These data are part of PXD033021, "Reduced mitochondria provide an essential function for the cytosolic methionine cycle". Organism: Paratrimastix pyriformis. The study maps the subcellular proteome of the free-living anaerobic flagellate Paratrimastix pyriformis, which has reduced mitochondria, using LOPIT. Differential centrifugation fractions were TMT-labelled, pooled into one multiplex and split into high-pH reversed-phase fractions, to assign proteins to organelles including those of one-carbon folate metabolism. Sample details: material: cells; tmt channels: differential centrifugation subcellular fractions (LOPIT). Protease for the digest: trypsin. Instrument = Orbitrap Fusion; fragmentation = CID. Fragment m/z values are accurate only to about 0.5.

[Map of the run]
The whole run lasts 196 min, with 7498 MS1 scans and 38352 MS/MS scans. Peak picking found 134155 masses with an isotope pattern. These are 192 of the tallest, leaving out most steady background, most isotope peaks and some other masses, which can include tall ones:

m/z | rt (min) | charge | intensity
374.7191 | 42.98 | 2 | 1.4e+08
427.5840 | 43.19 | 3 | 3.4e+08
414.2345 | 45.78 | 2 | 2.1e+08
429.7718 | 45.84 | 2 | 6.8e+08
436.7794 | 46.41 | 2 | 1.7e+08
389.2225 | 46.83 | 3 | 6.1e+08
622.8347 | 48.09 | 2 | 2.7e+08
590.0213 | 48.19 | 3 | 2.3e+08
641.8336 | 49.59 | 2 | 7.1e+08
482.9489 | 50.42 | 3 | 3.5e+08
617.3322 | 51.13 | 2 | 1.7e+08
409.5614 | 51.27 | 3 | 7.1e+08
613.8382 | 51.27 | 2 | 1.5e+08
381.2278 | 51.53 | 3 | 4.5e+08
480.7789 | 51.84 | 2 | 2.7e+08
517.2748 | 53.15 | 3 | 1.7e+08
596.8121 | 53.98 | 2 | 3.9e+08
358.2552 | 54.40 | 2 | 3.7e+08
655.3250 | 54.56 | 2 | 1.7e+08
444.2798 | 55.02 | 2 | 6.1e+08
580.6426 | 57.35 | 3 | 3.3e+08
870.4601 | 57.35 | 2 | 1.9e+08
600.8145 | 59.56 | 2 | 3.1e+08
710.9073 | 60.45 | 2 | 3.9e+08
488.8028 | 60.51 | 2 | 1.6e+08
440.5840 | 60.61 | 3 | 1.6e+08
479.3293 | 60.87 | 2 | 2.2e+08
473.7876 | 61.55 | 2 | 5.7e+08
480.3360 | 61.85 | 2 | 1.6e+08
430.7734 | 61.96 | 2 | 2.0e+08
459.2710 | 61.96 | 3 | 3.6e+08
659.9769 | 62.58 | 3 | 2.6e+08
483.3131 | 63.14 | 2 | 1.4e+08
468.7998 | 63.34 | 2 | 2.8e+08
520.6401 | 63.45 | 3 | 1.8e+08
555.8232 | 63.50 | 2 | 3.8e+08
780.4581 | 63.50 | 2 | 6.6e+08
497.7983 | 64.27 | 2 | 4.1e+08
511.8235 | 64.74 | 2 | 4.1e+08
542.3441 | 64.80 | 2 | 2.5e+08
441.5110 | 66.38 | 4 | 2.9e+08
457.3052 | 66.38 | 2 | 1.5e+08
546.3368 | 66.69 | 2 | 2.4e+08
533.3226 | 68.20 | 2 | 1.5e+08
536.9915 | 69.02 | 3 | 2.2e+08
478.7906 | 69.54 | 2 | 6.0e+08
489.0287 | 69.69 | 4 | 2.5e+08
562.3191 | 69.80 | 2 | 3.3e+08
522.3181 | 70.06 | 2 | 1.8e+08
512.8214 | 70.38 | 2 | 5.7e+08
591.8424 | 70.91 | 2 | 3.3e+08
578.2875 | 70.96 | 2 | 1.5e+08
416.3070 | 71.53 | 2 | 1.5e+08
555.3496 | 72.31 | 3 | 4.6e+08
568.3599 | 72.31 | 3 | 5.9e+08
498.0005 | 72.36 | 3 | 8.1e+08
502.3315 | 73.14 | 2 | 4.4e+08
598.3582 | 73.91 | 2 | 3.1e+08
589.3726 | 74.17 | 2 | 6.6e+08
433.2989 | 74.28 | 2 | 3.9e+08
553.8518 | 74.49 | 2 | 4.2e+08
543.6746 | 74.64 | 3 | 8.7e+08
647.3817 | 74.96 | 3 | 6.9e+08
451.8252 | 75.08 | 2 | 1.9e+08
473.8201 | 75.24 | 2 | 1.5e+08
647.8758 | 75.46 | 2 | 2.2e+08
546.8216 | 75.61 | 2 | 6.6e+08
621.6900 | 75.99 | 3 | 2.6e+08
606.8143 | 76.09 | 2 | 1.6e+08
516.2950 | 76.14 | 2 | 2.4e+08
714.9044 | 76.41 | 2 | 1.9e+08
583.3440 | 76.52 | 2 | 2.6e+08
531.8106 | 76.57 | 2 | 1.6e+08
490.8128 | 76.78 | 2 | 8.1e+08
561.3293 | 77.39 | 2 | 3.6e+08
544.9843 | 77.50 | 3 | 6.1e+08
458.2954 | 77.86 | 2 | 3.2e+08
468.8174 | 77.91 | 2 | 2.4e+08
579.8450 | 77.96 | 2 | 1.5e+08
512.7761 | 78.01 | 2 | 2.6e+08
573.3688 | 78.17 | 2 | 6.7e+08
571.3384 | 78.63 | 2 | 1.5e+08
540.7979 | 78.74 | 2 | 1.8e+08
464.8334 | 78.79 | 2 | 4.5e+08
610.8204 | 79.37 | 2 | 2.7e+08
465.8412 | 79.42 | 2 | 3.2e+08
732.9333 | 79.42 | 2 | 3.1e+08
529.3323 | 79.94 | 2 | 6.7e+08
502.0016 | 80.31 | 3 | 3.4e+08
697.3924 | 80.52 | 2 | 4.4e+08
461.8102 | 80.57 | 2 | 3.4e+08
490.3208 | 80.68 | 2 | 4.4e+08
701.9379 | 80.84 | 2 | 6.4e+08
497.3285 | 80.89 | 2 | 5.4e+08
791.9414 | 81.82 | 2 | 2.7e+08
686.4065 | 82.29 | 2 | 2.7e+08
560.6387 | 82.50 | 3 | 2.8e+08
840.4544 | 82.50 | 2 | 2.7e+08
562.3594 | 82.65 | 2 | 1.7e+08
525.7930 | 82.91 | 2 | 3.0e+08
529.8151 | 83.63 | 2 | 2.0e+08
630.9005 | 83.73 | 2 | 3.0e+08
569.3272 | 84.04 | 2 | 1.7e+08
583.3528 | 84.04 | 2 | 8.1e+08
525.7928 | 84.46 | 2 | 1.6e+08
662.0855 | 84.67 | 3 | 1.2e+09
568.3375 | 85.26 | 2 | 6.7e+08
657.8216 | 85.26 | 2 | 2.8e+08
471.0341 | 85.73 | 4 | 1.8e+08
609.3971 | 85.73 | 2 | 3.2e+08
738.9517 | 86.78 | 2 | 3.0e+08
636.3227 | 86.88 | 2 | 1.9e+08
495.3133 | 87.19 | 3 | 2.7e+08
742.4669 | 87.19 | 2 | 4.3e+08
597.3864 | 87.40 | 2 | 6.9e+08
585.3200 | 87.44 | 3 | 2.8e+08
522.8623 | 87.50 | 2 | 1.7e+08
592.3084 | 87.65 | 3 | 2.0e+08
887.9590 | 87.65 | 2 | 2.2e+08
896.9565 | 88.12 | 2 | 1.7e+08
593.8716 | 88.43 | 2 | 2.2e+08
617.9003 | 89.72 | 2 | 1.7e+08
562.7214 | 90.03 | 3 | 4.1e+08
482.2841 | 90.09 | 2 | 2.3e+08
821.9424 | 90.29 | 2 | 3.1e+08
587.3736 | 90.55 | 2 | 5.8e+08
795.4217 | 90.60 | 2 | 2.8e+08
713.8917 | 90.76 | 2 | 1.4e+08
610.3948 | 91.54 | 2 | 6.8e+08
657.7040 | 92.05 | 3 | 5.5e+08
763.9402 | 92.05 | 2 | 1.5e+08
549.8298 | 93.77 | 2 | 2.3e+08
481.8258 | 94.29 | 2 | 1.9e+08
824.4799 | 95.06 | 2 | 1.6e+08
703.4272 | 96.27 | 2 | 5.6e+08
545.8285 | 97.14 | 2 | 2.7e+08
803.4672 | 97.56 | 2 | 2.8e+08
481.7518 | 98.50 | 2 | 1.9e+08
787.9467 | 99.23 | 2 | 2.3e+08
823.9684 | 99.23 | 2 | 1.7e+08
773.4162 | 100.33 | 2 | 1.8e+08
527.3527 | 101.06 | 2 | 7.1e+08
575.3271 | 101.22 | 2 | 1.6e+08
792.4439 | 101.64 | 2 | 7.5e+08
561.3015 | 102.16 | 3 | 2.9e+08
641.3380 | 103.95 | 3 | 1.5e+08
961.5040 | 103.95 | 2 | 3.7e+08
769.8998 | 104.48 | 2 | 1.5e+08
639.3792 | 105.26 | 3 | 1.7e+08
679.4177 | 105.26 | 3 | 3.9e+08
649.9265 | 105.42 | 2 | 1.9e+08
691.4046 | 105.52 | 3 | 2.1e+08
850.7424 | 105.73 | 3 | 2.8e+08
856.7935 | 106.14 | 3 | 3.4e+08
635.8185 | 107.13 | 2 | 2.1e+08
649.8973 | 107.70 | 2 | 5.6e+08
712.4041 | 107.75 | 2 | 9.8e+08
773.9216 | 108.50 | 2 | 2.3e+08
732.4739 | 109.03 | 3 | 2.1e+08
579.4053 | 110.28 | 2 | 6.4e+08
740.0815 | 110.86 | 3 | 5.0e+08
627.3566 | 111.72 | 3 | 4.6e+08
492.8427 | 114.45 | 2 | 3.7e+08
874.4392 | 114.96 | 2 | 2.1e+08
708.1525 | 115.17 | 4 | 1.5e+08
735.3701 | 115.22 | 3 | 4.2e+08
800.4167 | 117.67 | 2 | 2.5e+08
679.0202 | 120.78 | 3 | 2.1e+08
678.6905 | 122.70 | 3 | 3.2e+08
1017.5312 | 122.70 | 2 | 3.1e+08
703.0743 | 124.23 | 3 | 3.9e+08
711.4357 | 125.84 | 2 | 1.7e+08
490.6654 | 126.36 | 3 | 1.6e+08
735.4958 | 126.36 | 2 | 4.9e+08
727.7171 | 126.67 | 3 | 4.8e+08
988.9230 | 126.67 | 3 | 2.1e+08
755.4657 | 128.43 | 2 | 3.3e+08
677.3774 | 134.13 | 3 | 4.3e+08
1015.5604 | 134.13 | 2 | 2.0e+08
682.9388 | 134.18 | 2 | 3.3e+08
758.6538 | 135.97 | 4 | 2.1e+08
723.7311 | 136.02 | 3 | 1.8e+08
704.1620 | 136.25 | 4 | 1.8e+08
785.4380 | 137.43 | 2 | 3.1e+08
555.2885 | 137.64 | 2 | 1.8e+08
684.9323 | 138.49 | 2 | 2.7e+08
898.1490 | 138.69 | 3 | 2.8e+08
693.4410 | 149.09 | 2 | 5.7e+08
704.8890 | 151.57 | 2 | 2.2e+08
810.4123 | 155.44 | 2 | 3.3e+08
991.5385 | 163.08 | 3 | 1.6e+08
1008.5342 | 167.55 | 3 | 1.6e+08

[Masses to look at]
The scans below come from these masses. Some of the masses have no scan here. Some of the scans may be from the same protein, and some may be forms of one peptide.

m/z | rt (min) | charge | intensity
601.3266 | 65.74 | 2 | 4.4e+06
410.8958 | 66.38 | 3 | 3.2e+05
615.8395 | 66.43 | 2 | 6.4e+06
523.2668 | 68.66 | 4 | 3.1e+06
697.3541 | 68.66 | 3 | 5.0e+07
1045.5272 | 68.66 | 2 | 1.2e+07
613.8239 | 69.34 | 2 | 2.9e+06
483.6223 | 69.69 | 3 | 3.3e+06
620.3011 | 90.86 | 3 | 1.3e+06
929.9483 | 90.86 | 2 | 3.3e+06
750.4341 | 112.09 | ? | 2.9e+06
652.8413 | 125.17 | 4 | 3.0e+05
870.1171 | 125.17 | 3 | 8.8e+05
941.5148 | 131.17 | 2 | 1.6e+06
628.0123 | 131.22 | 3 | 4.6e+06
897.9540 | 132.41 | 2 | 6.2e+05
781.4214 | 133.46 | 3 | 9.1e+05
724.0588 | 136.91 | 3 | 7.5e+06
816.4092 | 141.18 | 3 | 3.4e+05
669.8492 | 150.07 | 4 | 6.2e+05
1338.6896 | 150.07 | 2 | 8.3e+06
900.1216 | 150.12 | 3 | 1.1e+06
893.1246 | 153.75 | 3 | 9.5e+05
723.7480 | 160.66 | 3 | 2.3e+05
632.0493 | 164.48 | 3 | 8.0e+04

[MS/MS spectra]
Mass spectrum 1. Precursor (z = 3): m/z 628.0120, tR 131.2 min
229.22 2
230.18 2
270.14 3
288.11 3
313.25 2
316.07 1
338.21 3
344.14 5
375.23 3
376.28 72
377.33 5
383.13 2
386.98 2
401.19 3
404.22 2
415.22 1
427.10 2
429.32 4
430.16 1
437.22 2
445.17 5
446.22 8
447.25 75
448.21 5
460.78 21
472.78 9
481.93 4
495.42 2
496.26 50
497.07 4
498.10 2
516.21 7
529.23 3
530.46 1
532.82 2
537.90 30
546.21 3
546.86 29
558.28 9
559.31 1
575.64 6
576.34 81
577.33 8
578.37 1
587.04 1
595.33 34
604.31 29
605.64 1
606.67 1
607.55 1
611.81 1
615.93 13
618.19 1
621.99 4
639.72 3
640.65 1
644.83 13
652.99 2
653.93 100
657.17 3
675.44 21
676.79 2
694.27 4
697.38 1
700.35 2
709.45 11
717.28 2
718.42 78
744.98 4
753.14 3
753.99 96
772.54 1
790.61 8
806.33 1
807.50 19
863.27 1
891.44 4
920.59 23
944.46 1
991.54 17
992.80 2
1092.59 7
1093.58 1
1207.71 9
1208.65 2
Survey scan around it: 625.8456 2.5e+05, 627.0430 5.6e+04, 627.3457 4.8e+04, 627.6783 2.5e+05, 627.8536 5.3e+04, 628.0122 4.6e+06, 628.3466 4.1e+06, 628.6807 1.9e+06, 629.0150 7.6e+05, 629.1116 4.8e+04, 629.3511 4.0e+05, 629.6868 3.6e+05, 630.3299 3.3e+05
Ranking: {"(tmt)-DFSDILATDVEAK(tmt)": "almost certain, 99%"}
From: Nucleolar protein 58 (PAPYR_4660, A0ABQ8URK7)
Matched peaks:
ion	m/z
y1	376.28
y2	447.25
y3	576.34
y4	675.44
y4++	338.21
y5	790.61
y6	891.44
y6++	446.22
y7++	481.93
b4	694.27
b5	807.50
b6	920.59
b6++	460.78
b7	991.54
b7++	496.26
b8	1092.59
b8++	546.86
b9	1207.71
b9++	604.31
b10++	653.93
b11++	718.42
b12++	753.99
y2-H2O	429.32
y3-H2O	558.28
y7-H2O++	472.78
b8-H2O++	537.90
b10-H2O++	644.83
b11-H2O++	709.45
b12-H2O++	744.98
y9++ or b9-H2O++	595.33
y1 iso1	377.33
y2-H2O iso1	430.16
y2 iso1	448.21
y3-H2O iso1	559.31
y3 iso1	577.33
b8 iso1	1093.58
b9 iso1	1208.65

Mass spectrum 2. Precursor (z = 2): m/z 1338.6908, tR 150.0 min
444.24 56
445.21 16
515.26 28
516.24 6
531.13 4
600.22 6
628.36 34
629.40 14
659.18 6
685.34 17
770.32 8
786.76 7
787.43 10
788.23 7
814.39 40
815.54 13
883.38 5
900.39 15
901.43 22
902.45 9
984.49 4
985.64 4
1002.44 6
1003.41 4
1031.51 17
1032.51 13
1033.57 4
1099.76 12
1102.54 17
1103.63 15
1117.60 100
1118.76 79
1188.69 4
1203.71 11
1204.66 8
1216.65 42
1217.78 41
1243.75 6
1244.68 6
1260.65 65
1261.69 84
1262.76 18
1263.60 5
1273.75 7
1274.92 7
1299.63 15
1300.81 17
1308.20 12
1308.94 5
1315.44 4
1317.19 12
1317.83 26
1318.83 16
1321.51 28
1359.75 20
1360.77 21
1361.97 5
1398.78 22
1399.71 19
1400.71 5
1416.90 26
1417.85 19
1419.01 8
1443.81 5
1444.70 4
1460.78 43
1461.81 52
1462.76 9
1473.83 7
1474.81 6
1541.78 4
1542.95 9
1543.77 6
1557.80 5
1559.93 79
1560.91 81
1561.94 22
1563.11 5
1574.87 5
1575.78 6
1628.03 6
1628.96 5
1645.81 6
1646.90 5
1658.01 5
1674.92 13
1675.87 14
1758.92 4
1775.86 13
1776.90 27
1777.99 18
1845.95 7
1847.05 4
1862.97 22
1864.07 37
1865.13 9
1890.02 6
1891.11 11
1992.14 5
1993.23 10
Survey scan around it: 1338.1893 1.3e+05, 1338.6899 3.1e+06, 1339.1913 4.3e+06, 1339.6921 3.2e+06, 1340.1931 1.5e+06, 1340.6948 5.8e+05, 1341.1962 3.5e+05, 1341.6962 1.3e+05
Ranking: {"(tmt)-VDALGESTDVTVGTAMLQQLENR": "almost certain, 99%"}
From: Nucleolar protein 58 (PAPYR_4660, A0ABQ8URK7)
Matched peaks:
ion	m/z
y6	787.43
y7	900.39
y8	1031.51
y9	1102.54
y10	1203.71
y11	1260.65
y12	1359.75
y13	1460.78
y14	1559.93
y15	1674.92
y16	1775.86
y17	1862.97
y18	1992.14
b2	444.24
b3	515.26
b4	628.36
b5	685.34
b6	814.39
b7	901.43
b8	1002.44
b9	1117.60
b10	1216.65
b11	1317.83
b12	1416.90
b13	1473.83
b14	1574.87
b15	1645.81
b16	1776.90
b17	1890.02
y6-NH3	770.32
y11-NH3	1243.75
y13-NH3	1443.81
y14-H2O	1541.78
y17-NH3	1845.95
b8-H2O	984.49
b11-H2O	1299.63
b12-H2O	1398.78
b14-NH3	1557.80
a10	1188.69
b2 iso1	445.21
b3 iso1	516.24
b4 iso1	629.40
b6 iso1	815.54
b7 iso1	902.45
b8 iso1	1003.41
y8 iso1	1032.51
b9 iso1	1118.76
y10 iso1	1204.66
b10 iso1	1217.78
b11 iso1	1318.83
y12 iso1	1360.77
b12-H2O iso1	1399.71
b12 iso1	1417.85
y13-NH3 iso1	1444.70
b13 iso1	1474.81
y14 iso1	1560.91
b14 iso1	1575.78
b15 iso1	1646.90
y15 iso1	1675.87
b16 iso1	1777.99
y17-NH3 iso1	1847.05

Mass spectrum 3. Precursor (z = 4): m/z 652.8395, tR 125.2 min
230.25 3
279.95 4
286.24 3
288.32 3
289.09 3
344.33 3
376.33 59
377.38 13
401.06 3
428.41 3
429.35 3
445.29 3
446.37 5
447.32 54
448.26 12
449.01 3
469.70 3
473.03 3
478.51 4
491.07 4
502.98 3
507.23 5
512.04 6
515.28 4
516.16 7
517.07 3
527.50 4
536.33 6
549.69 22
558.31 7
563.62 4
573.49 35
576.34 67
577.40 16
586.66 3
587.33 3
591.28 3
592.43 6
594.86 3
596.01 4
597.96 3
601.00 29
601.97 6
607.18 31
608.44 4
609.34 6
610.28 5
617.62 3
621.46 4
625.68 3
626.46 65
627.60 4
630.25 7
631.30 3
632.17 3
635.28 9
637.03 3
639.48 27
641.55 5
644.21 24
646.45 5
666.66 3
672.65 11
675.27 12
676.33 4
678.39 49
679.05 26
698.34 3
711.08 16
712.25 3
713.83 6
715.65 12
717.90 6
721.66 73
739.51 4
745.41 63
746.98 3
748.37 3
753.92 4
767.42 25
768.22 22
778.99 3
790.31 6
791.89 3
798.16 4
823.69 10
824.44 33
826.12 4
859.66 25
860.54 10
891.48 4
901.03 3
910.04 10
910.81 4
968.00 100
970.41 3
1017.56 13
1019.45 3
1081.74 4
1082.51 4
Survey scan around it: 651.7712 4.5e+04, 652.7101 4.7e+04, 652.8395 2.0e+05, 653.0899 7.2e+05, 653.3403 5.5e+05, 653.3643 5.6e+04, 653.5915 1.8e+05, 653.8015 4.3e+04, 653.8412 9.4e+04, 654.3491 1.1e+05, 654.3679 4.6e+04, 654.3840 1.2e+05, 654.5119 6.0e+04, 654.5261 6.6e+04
Relative to scan 1, this peptide measures about 726.31 Da heavier. Shared peaks include scan 1's y1, y2, y3, y4 and y6. Moved by the same mass, divided by the ion's charge: that scan's b6++ to 823.69 (b12++ here), b7++ to 859.66 (b13++ here), b8++ to 910.04 (b14++ here).
Ranking: {"(tmt)-HNC(cam)LTTDFSDILATDVEAK(tmt)": "almost certain, 99%"}
From: Nucleolar protein 58 (PAPYR_4660, A0ABQ8URK7)
Matched peaks:
ion	m/z
y1	376.33
y2	447.32
y3	576.34
y4	675.27
y6	891.48
b10++	711.08
b11++	767.42
b12++	823.69
b13++	859.66
b14++	910.04
b9-H2O++ or y10-NH3++	644.21
y1 iso1	377.38
y2 iso1	448.26
y3 iso1	577.40
y4 iso1	676.33

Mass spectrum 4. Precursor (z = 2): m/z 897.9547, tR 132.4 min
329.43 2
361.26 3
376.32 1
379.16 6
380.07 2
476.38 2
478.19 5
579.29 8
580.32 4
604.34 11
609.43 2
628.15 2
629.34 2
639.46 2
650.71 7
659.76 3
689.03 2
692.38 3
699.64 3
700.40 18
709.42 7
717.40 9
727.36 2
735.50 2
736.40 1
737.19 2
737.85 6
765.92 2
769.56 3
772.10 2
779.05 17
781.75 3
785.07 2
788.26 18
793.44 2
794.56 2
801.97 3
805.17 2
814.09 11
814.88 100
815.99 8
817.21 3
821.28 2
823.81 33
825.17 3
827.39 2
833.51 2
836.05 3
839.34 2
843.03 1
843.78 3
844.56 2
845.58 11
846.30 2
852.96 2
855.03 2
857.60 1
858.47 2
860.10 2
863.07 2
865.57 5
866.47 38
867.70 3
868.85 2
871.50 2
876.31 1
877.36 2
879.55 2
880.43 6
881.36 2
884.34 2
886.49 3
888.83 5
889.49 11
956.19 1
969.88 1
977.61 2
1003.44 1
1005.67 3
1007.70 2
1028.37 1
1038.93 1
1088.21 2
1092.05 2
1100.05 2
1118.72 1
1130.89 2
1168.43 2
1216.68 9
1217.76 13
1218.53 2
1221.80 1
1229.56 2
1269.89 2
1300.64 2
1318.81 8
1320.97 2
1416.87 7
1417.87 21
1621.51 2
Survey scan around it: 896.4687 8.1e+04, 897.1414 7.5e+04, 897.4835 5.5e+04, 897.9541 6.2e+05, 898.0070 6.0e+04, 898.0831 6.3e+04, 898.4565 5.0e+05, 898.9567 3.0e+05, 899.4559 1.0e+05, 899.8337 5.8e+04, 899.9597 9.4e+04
Relative to scan 2, this peptide measures about 881.47 Da lighter. The peaks in common include that scan's b6, b10 and b12. Moved by the same mass: scan 2's y11 to 379.16 (y4 here), y12 to 478.19 (y5 here), y13 to 579.29 (y6 here).
Ranking: {"(tmt)-VDALGESTDVTVGTAM": "more likely than not, 80%"}
From: Nucleolar protein 58 (PAPYR_4660, A0ABQ8URK7), if the peptide is right
Matched peaks:
ion	m/z
y4	379.16
y5	478.19
y6	579.29
b6	814.88
b10	1216.68
b12	1416.87
y4-H2O	361.26
y6 iso1	580.32
b6 iso1	815.99

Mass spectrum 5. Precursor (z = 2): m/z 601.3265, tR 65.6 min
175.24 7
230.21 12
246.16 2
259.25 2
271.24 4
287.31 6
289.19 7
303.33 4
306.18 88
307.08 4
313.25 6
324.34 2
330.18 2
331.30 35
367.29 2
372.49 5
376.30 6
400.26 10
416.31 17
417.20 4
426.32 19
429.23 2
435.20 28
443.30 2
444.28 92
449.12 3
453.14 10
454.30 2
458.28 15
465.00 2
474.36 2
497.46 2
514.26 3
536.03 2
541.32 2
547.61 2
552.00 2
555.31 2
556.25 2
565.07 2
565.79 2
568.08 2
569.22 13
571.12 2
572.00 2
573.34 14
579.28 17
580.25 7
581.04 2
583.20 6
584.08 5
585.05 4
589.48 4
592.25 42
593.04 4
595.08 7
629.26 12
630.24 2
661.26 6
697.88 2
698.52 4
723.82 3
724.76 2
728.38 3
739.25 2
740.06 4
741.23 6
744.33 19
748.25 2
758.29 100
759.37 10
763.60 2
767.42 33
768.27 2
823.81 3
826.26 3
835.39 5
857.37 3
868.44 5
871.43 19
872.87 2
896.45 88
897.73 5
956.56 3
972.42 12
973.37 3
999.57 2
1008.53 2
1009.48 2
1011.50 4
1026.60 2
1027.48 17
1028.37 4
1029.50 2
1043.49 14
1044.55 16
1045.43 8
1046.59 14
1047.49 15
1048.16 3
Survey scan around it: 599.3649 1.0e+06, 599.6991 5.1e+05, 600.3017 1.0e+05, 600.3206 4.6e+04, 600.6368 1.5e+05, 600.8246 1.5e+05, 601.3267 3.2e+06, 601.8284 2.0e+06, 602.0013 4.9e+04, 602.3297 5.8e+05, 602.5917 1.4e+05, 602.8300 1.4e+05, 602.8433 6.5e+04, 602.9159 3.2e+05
Ranking: {"(tmt)-TIPPEEMR": "highly likely, 95%"}
From: Nucleolar protein 58 (PAPYR_4660, A0ABQ8URK7)
Matched peaks:
ion	m/z
y1	175.24
y2	306.18
y3	435.20
y5	661.26
y6	758.29
y7	871.43
b2	444.28
b5	767.42
b6	896.45
b7	1027.48
y2-NH3	289.19
b2-H2O	426.32
a2	416.31
a6	868.44
b1 or y5++	331.30
precursor-H2O++	592.25
y6 iso1	759.37
b5 iso1	768.27
b7 iso1	1028.37

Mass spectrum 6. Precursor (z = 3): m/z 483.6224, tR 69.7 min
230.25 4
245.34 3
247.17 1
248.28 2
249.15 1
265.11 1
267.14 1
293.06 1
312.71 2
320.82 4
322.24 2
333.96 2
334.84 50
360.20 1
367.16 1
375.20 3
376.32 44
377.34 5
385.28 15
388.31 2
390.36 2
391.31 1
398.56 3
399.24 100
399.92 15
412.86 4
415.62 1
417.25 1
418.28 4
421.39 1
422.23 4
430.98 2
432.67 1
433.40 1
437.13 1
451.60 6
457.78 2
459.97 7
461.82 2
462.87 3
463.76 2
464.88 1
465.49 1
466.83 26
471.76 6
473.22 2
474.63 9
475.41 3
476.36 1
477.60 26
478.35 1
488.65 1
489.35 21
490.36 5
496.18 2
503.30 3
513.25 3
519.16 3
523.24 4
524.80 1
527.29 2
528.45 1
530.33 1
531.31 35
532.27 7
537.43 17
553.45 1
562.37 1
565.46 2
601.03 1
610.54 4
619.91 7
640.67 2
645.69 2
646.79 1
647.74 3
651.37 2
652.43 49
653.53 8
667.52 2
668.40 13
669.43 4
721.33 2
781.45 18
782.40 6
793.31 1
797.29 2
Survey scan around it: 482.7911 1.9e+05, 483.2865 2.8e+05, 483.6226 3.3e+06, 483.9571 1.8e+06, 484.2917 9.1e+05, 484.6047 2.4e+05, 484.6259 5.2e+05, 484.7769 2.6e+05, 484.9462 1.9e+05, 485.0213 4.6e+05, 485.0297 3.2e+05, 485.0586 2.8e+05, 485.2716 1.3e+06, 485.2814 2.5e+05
Ranking: {"(tmt)-TSLHEYLK(tmt)": "almost certain, 99%"}
From: Nucleolar protein 58 (PAPYR_4660, A0ABQ8URK7)
Matched peaks:
ion	m/z
y1	376.32
y2	489.35
y3	652.43
y4	781.45
b2	418.28
b3	531.31
b4	668.40
b4++	334.84
b5++	399.24
b7++	537.43
a3	503.30
precursor-H2O+++	477.60
y1 iso1	377.34
y2 iso1	490.36
b3 iso1	532.27
y3 iso1	653.53
b4 iso1	669.43
y4 iso1	782.40

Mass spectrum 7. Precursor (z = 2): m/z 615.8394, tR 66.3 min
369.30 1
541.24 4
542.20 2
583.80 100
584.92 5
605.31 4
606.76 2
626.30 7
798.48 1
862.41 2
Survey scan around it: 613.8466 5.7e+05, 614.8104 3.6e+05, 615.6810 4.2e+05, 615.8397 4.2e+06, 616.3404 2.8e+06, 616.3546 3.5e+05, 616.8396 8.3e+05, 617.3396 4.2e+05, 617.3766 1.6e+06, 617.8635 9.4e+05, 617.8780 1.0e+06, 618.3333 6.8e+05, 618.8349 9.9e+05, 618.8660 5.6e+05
Ranking: {"(tmt)-M(ox)LDSVAPPR": "highly likely, 90%"}
From: Nucleolar protein 58 (PAPYR_4660, A0ABQ8URK7)
Matched peaks:
ion	m/z
y3	369.30
y6	626.30
b3	605.31
b6	862.41

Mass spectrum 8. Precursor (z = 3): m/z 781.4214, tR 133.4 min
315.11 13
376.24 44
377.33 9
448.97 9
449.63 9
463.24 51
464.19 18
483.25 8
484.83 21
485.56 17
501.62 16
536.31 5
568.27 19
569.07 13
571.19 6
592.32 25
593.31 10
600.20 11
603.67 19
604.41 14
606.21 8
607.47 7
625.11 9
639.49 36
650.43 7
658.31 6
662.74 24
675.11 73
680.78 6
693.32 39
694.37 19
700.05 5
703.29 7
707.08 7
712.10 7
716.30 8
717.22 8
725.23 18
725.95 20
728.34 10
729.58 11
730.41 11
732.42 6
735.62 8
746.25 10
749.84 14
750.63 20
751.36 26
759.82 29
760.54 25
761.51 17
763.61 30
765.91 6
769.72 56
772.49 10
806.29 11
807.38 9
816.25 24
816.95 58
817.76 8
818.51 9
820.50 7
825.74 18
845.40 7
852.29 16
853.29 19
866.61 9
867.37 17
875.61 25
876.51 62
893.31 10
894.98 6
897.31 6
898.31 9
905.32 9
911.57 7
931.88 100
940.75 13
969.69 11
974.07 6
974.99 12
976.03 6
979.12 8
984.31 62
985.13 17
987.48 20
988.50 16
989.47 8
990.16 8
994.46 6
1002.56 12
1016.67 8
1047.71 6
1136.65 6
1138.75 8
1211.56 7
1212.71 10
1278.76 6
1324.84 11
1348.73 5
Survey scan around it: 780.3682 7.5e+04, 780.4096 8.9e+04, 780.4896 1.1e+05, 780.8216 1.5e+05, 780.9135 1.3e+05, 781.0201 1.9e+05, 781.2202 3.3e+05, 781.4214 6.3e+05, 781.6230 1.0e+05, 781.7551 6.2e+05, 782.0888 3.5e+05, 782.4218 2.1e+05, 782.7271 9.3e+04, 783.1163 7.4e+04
Ranking: {"(tmt)-FENTTEALAAATSLTESK(tmt)": "almost certain, 99%"}
From: Nucleolar protein 58 (PAPYR_4660, A0ABQ8URK7)
Matched peaks:
ion	m/z
y1	376.24
y2	463.24
y3	592.32
y4	693.32
y5	806.29
y6	893.31
y9	1136.65
b10++	639.49
b11	1348.73
b11++	675.11
b12++	725.23
b14++	825.74
b16++	940.75
b17++	984.31
b4-H2O	703.29
b12-H2O++	716.30
y2 iso1	464.19
y3 iso1	593.31
y4 iso1	694.37

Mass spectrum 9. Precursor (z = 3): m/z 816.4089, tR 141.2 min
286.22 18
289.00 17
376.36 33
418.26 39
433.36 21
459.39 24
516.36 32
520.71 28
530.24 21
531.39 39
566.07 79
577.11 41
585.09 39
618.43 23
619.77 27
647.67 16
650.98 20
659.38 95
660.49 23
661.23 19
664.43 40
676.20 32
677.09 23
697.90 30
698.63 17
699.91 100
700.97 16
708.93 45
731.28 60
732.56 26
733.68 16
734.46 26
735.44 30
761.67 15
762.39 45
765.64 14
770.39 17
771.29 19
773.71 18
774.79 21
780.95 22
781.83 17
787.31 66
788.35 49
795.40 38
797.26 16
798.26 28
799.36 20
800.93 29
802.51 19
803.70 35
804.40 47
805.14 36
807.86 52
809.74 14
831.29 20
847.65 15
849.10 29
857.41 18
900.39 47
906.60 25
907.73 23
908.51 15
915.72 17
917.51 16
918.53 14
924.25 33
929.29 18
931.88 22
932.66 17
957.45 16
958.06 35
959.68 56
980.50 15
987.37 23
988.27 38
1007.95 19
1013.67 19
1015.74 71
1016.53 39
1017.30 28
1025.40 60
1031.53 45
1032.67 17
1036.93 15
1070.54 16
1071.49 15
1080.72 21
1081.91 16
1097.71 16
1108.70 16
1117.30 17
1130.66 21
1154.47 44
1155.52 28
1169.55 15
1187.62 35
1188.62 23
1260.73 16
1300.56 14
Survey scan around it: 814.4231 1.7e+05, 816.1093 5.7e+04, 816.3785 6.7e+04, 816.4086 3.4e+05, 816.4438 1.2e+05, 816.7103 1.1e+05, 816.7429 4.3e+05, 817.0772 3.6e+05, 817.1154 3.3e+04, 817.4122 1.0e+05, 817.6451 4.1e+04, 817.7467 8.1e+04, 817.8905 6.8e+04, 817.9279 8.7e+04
Against scan 2, this peptide measures about 229.16 Da lighter. The peaks in common include that scan's y6, y7, y8 and y11. Moved by the same mass: scan 2's b3 to 286.22, b10 to 987.37, b12 to 1187.62.
Ranking: {"VDALGESTDVTVGTAMLQQLENR": "almost certain, 99%"}
From: Nucleolar protein 58 (PAPYR_4660, A0ABQ8URK7)
Matched peaks:
ion	m/z
y2	289.00
y3	418.26
y4	531.39
y5	659.38
y6	787.31
y7	900.39
y8	1031.53
y8++	516.36
y11	1260.73
y13++	731.28
y17++	931.88
y19++	1025.40
y21++	1117.30
b3	286.22
b10	987.37
b12	1187.62
b15++	708.93
b20++	1015.74
y6-NH3	770.39
b14-H2O++	664.43
b15-H2O++	699.91
y5 iso1	660.49
y8 iso1	1032.67
b12 iso1	1188.62

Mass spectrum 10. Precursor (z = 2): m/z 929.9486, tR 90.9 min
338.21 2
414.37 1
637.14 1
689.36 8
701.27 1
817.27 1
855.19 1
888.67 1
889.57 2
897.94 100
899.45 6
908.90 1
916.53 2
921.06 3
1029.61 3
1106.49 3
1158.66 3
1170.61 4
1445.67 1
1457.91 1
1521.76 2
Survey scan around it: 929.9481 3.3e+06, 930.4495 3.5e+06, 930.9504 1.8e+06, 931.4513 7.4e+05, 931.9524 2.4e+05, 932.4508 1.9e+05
Ranking: {"(tmt)-ALC(cam)DQVIEM(ox)SEYR": "almost certain, 99%"}
From: Nucleolar protein 58 (PAPYR_4660, A0ABQ8URK7)
Matched peaks:
ion	m/z
y2	338.21
y5	701.27
y9	1170.61
y11	1445.67
b2	414.37
b4	689.36
b6	916.53
b7	1029.61
b8	1158.66
b11	1521.76
b6-NH3	899.45
precursor-H2O++	921.06

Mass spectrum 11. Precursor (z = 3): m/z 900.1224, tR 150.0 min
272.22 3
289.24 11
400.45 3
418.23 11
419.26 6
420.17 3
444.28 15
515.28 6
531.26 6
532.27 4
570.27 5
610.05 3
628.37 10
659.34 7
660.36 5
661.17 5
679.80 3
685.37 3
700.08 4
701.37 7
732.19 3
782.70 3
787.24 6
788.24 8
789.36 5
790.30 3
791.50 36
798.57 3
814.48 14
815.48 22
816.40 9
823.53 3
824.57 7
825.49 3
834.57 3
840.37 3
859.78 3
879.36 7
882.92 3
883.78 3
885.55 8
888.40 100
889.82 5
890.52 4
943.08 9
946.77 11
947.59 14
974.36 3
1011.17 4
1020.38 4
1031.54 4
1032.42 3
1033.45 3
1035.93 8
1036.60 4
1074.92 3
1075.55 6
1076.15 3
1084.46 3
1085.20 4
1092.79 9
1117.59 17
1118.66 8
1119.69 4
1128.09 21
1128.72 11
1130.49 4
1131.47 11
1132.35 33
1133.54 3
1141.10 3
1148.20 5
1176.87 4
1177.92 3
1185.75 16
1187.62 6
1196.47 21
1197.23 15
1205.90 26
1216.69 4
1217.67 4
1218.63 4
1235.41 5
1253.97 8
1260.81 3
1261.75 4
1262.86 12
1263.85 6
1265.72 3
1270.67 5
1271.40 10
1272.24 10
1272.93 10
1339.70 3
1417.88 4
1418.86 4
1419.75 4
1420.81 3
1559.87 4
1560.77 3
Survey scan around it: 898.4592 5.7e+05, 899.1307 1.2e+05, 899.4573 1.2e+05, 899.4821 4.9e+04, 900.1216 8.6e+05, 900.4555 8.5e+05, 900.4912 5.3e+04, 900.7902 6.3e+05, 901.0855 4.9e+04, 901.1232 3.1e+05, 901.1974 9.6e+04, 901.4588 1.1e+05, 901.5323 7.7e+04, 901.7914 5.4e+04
Ranking: not identified

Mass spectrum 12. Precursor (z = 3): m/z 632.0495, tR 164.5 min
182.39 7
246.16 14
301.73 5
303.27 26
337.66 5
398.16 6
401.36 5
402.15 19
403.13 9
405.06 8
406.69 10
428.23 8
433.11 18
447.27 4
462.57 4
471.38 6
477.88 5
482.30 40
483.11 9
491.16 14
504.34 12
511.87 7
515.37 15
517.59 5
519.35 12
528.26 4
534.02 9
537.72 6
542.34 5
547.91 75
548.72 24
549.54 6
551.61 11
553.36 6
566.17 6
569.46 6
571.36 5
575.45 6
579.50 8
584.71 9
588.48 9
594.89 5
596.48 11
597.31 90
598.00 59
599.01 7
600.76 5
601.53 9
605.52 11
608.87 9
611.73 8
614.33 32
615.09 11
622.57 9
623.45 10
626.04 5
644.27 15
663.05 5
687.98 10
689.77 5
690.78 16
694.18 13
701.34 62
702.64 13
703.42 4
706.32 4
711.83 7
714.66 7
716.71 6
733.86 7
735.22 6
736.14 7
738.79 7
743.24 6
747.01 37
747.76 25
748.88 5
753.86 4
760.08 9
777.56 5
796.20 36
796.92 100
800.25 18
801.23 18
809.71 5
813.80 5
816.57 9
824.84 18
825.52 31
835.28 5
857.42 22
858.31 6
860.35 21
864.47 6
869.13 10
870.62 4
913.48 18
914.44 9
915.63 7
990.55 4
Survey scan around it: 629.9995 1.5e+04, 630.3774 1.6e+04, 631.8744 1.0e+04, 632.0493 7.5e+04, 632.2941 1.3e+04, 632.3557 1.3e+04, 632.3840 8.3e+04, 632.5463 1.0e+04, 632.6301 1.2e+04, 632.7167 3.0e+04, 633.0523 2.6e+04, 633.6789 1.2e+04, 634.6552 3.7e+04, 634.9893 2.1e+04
Ranking: {"(tmt)-AVAPNLSVLVGELVGAR": "almost certain, 99%"}
From: Nucleolar protein 58 (PAPYR_4660, A0ABQ8URK7)
Matched peaks:
ion	m/z
y2	246.16
y3	303.27
y4	402.15
y5	515.37
y6	644.27
y7	701.34
y9	913.48
y15++	747.76
b3	471.38
b8++	491.16
b9++	547.91
b10++	597.31
b13++	747.01
b14++	796.92
b15++	824.84
b7-H2O	864.47
b8-H2O++	482.30
b10-H2O++	588.48
y9 iso1	914.44

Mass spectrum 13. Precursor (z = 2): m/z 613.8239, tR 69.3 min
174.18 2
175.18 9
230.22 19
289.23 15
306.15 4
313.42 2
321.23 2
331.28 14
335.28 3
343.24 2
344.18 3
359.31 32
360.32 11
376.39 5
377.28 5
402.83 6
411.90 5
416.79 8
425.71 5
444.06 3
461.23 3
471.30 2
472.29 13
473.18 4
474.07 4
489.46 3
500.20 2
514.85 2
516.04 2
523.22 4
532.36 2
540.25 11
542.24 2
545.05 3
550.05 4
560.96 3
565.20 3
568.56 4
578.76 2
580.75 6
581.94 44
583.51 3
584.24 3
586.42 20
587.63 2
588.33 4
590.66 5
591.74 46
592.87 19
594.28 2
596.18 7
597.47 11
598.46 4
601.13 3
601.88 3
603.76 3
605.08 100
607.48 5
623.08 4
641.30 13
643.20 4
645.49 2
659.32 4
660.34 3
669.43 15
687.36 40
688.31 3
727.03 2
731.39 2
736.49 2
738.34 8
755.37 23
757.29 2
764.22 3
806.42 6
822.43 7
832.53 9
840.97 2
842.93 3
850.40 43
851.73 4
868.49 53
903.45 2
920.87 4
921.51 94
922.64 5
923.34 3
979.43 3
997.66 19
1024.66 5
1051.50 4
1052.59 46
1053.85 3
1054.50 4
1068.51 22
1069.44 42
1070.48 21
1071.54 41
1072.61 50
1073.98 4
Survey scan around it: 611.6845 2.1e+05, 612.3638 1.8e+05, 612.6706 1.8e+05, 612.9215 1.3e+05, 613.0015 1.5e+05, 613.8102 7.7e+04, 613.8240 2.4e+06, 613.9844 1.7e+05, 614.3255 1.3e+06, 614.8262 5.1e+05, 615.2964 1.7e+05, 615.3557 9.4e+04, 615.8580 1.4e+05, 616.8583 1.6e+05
Ranking: {"(tmt)-ELNTYAMR": "almost certain, 99%"}
From: Nucleolar protein 58 (PAPYR_4660, A0ABQ8URK7)
Matched peaks:
ion	m/z
y1	175.18
y2	306.15
y3	377.28
y4	540.25
y5	641.30
y6	755.37
y7	868.49
b1	359.31
b2	472.29
b3	586.42
b4	687.36
b5	850.40
b6	921.51
b7	1052.59
y2-NH3	289.23
y4-NH3	523.22
y6-NH3	738.34
b4-H2O	669.43
b5-H2O	832.53
b6-H2O	903.45
a1	331.28
precursor-H2O++	605.08
b1 iso1	360.32
b2 iso1	473.18
b4 iso1	688.31
b6 iso1	922.64

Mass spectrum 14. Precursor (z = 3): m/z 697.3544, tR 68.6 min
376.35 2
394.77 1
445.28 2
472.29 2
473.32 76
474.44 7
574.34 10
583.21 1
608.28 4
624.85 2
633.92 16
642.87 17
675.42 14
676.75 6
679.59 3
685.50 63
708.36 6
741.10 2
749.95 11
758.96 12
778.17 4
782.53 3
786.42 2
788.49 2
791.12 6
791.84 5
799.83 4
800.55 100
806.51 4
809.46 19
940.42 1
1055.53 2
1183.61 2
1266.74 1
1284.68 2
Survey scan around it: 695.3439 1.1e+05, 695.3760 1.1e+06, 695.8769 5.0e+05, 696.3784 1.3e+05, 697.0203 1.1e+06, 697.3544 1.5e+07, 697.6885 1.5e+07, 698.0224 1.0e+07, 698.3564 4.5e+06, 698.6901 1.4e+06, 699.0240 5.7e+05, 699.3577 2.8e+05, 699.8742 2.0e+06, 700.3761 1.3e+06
Ranking: {"(tmt)-GASYSSGTDQTMTTPK(tmt)": "almost certain, 99%"}
From: Nucleolar protein 58 (PAPYR_4660, A0ABQ8URK7)
Matched peaks:
ion	m/z
y2	473.32
y3	574.34
y4	675.42
y5	806.51
b3	445.28
b4	608.28
b6	782.53
b8	940.42
b9	1055.53
b10	1183.61
b11	1284.68
b11++	642.87
b12++	708.36
b13++	758.96
b14++	809.46
b11-H2O++	633.92
b13-H2O++	749.95
b14-H2O++	800.55
y2 iso1	474.44

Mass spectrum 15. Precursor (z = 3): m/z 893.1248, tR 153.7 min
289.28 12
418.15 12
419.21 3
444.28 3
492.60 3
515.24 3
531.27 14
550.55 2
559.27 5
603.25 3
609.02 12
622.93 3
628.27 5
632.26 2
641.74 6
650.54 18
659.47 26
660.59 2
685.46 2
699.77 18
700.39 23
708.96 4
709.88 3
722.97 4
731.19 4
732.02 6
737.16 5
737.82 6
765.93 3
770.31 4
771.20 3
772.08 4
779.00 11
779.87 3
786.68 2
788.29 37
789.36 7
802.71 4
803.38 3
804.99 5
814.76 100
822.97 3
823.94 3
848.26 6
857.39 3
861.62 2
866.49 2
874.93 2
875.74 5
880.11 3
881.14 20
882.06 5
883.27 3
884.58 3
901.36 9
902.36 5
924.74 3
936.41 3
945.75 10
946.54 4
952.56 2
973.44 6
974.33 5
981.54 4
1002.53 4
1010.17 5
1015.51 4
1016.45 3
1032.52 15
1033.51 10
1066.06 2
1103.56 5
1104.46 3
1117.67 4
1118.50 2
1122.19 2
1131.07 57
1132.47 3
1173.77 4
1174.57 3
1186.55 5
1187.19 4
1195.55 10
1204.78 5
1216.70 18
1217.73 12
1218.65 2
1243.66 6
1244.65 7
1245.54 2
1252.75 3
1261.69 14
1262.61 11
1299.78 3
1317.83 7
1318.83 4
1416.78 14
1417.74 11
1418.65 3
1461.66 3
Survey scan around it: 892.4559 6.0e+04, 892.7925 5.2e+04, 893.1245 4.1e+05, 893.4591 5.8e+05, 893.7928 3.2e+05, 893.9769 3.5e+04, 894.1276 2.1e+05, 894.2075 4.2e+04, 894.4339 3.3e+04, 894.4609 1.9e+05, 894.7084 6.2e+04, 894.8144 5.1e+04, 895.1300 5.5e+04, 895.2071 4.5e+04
Against scan 2, this peptide measures about 0.99 Da heavier. The peaks in common include scan 2's b2, b3, b4, b5, b8, b10, b11 and b12.
Ranking: {"(tmt)-VDALGESTDVTVGTAMLQ(deam)QLENR": "about even, 60%", "(tmt)-VDALGESTDVTVGTAMLQQ(deam)LENR": "less likely, 35%"}
From: Nucleolar protein 58 (PAPYR_4660, A0ABQ8URK7)
Matched peaks for the first candidate:
ion	m/z
y2	289.28
y3	418.15
y4	531.27
y6	788.29
y8	1032.52
y9	1103.56
y11	1261.69
y13	1461.66
b2	444.28
b3	515.24
b4	628.27
b5	685.46
b8	1002.53
b10	1216.70
b10++	609.02
b11	1317.83
b12	1416.78
b17++	945.75
b20++	1131.07
b21++	1195.55
b11-H2O++	650.54
b12-H2O++	699.77
b14-H2O++	779.00
y5 or b11++	659.47
b15-H2O++ or b6	814.76
y7 or b7	901.36
y3 iso1	419.21
y6 iso1	789.36
y8 iso1	1033.51
y9 iso1	1104.46
b10 iso1	1217.73
y11 iso1	1262.61
b11 iso1	1318.83
b12 iso1	1417.74

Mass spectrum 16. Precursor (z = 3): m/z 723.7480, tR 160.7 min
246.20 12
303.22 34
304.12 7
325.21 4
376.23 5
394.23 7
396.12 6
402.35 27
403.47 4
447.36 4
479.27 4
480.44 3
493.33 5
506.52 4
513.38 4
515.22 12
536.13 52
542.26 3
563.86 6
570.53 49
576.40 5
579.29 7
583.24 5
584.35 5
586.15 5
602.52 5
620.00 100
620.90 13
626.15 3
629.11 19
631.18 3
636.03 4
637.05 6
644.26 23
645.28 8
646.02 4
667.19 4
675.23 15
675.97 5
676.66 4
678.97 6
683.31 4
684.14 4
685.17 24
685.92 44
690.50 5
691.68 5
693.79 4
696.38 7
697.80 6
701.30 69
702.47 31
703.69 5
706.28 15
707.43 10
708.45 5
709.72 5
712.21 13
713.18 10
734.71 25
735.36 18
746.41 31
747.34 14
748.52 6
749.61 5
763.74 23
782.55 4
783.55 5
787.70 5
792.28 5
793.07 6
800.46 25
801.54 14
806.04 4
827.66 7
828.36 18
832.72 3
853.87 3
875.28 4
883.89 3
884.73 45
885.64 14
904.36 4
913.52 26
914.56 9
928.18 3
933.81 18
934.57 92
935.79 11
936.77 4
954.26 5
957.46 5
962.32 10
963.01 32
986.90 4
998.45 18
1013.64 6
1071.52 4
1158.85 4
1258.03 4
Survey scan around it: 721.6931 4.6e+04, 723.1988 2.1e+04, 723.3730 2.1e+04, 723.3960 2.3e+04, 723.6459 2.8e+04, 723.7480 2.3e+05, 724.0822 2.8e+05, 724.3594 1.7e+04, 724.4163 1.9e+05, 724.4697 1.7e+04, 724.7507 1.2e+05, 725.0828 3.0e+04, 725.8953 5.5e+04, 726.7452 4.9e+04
Compared with scan 12, this peptide measures about 275.10 Da heavier. Shared peaks include that scan's y2, y3, y4, y5, y6, y7 and y9. Moved by the same mass, divided by the ion's charge: that scan's b3 to 746.41 (b5 here), b8++ to 629.11 (b10++ here), b10++ to 735.36 (b12++ here), b13++ to 884.73 (b15++ here).
Ranking: {"(tmt)-M(ox)QAVAPNLSVLVGELVGAR": "almost certain, 99%"}
From: Nucleolar protein 58 (PAPYR_4660, A0ABQ8URK7)
Matched peaks:
ion	m/z
y2	246.20
y3	303.22
y4	402.35
y5	515.22
y6	644.26
y7	701.30
y8	800.46
y9	913.52
y14++	712.21
b3	576.40
b4	675.23
b5	746.41
b7	957.46
b10++	629.11
b12++	735.36
b13++	763.74
b14++	828.36
b15++	884.73
b17++	963.01
b18++	998.45
b9-H2O++	570.53
b10-H2O++	620.00
y4 iso1	403.47
y6 iso1	645.28
y7 iso1	702.47
b5 iso1	747.34
y8 iso1	801.54
y9 iso1	914.56

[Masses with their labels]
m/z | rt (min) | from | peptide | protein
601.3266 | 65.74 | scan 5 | (tmt)-TIPPEEMR | Nucleolar protein 58 (A0ABQ8URK7)
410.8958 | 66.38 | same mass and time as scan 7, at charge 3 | (tmt)-M(ox)LDSVAPPR | Nucleolar protein 58 (A0ABQ8URK7)
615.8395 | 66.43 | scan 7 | (tmt)-M(ox)LDSVAPPR | Nucleolar protein 58 (A0ABQ8URK7)
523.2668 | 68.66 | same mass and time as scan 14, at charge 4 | (tmt)-GASYSSGTDQTMTTPK(tmt) | Nucleolar protein 58 (A0ABQ8URK7)
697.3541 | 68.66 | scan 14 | (tmt)-GASYSSGTDQTMTTPK(tmt) | Nucleolar protein 58 (A0ABQ8URK7)
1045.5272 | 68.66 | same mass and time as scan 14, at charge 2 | (tmt)-GASYSSGTDQTMTTPK(tmt) | Nucleolar protein 58 (A0ABQ8URK7)
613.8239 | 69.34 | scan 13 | (tmt)-ELNTYAMR | Nucleolar protein 58 (A0ABQ8URK7)
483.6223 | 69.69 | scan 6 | (tmt)-TSLHEYLK(tmt) | Nucleolar protein 58 (A0ABQ8URK7)
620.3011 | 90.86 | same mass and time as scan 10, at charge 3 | (tmt)-ALC(cam)DQVIEM(ox)SEYR | Nucleolar protein 58 (A0ABQ8URK7)
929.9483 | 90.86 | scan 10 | (tmt)-ALC(cam)DQVIEM(ox)SEYR | Nucleolar protein 58 (A0ABQ8URK7)
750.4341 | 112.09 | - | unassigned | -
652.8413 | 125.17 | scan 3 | (tmt)-HNC(cam)LTTDFSDILATDVEAK(tmt) | Nucleolar protein 58 (A0ABQ8URK7)
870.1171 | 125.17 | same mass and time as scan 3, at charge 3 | (tmt)-HNC(cam)LTTDFSDILATDVEAK(tmt) | Nucleolar protein 58 (A0ABQ8URK7)
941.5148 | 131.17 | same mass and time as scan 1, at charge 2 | (tmt)-DFSDILATDVEAK(tmt) | Nucleolar protein 58 (A0ABQ8URK7)
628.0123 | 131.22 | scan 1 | (tmt)-DFSDILATDVEAK(tmt) | Nucleolar protein 58 (A0ABQ8URK7)
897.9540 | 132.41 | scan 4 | (tmt)-VDALGESTDVTVGTAM (uncertain) | Nucleolar protein 58 (A0ABQ8URK7), if the peptide is right
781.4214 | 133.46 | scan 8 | (tmt)-FENTTEALAAATSLTESK(tmt) | Nucleolar protein 58 (A0ABQ8URK7)
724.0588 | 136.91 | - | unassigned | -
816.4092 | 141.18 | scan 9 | VDALGESTDVTVGTAMLQQLENR | Nucleolar protein 58 (A0ABQ8URK7)
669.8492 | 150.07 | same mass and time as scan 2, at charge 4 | (tmt)-VDALGESTDVTVGTAMLQQLENR | Nucleolar protein 58 (A0ABQ8URK7)
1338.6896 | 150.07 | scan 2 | (tmt)-VDALGESTDVTVGTAMLQQLENR | Nucleolar protein 58 (A0ABQ8URK7)
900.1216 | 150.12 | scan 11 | unassigned | -
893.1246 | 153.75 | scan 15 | (tmt)-VDALGESTDVTVGTAMLQ(deam)QLENR (site uncertain) | Nucleolar protein 58 (A0ABQ8URK7)
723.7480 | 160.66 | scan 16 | (tmt)-M(ox)QAVAPNLSVLVGELVGAR | Nucleolar protein 58 (A0ABQ8URK7)
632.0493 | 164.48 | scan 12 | (tmt)-AVAPNLSVLVGELVGAR | Nucleolar protein 58 (A0ABQ8URK7)

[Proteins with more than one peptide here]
- Scans 1, 2, 3, 5, 6, 7, 8, 9, 10, 12, 13, 14, 15 and 16: 12 peptides of Nucleolar protein 58 (PAPYR_4660, A0ABQ8URK7). These scans cover residues 45-62, 123-130, 169-176, 209-227, 250-270, 273-291, 366-388, 391-399 and 416-431 of its 445 residues. Scan 4 may belong here too.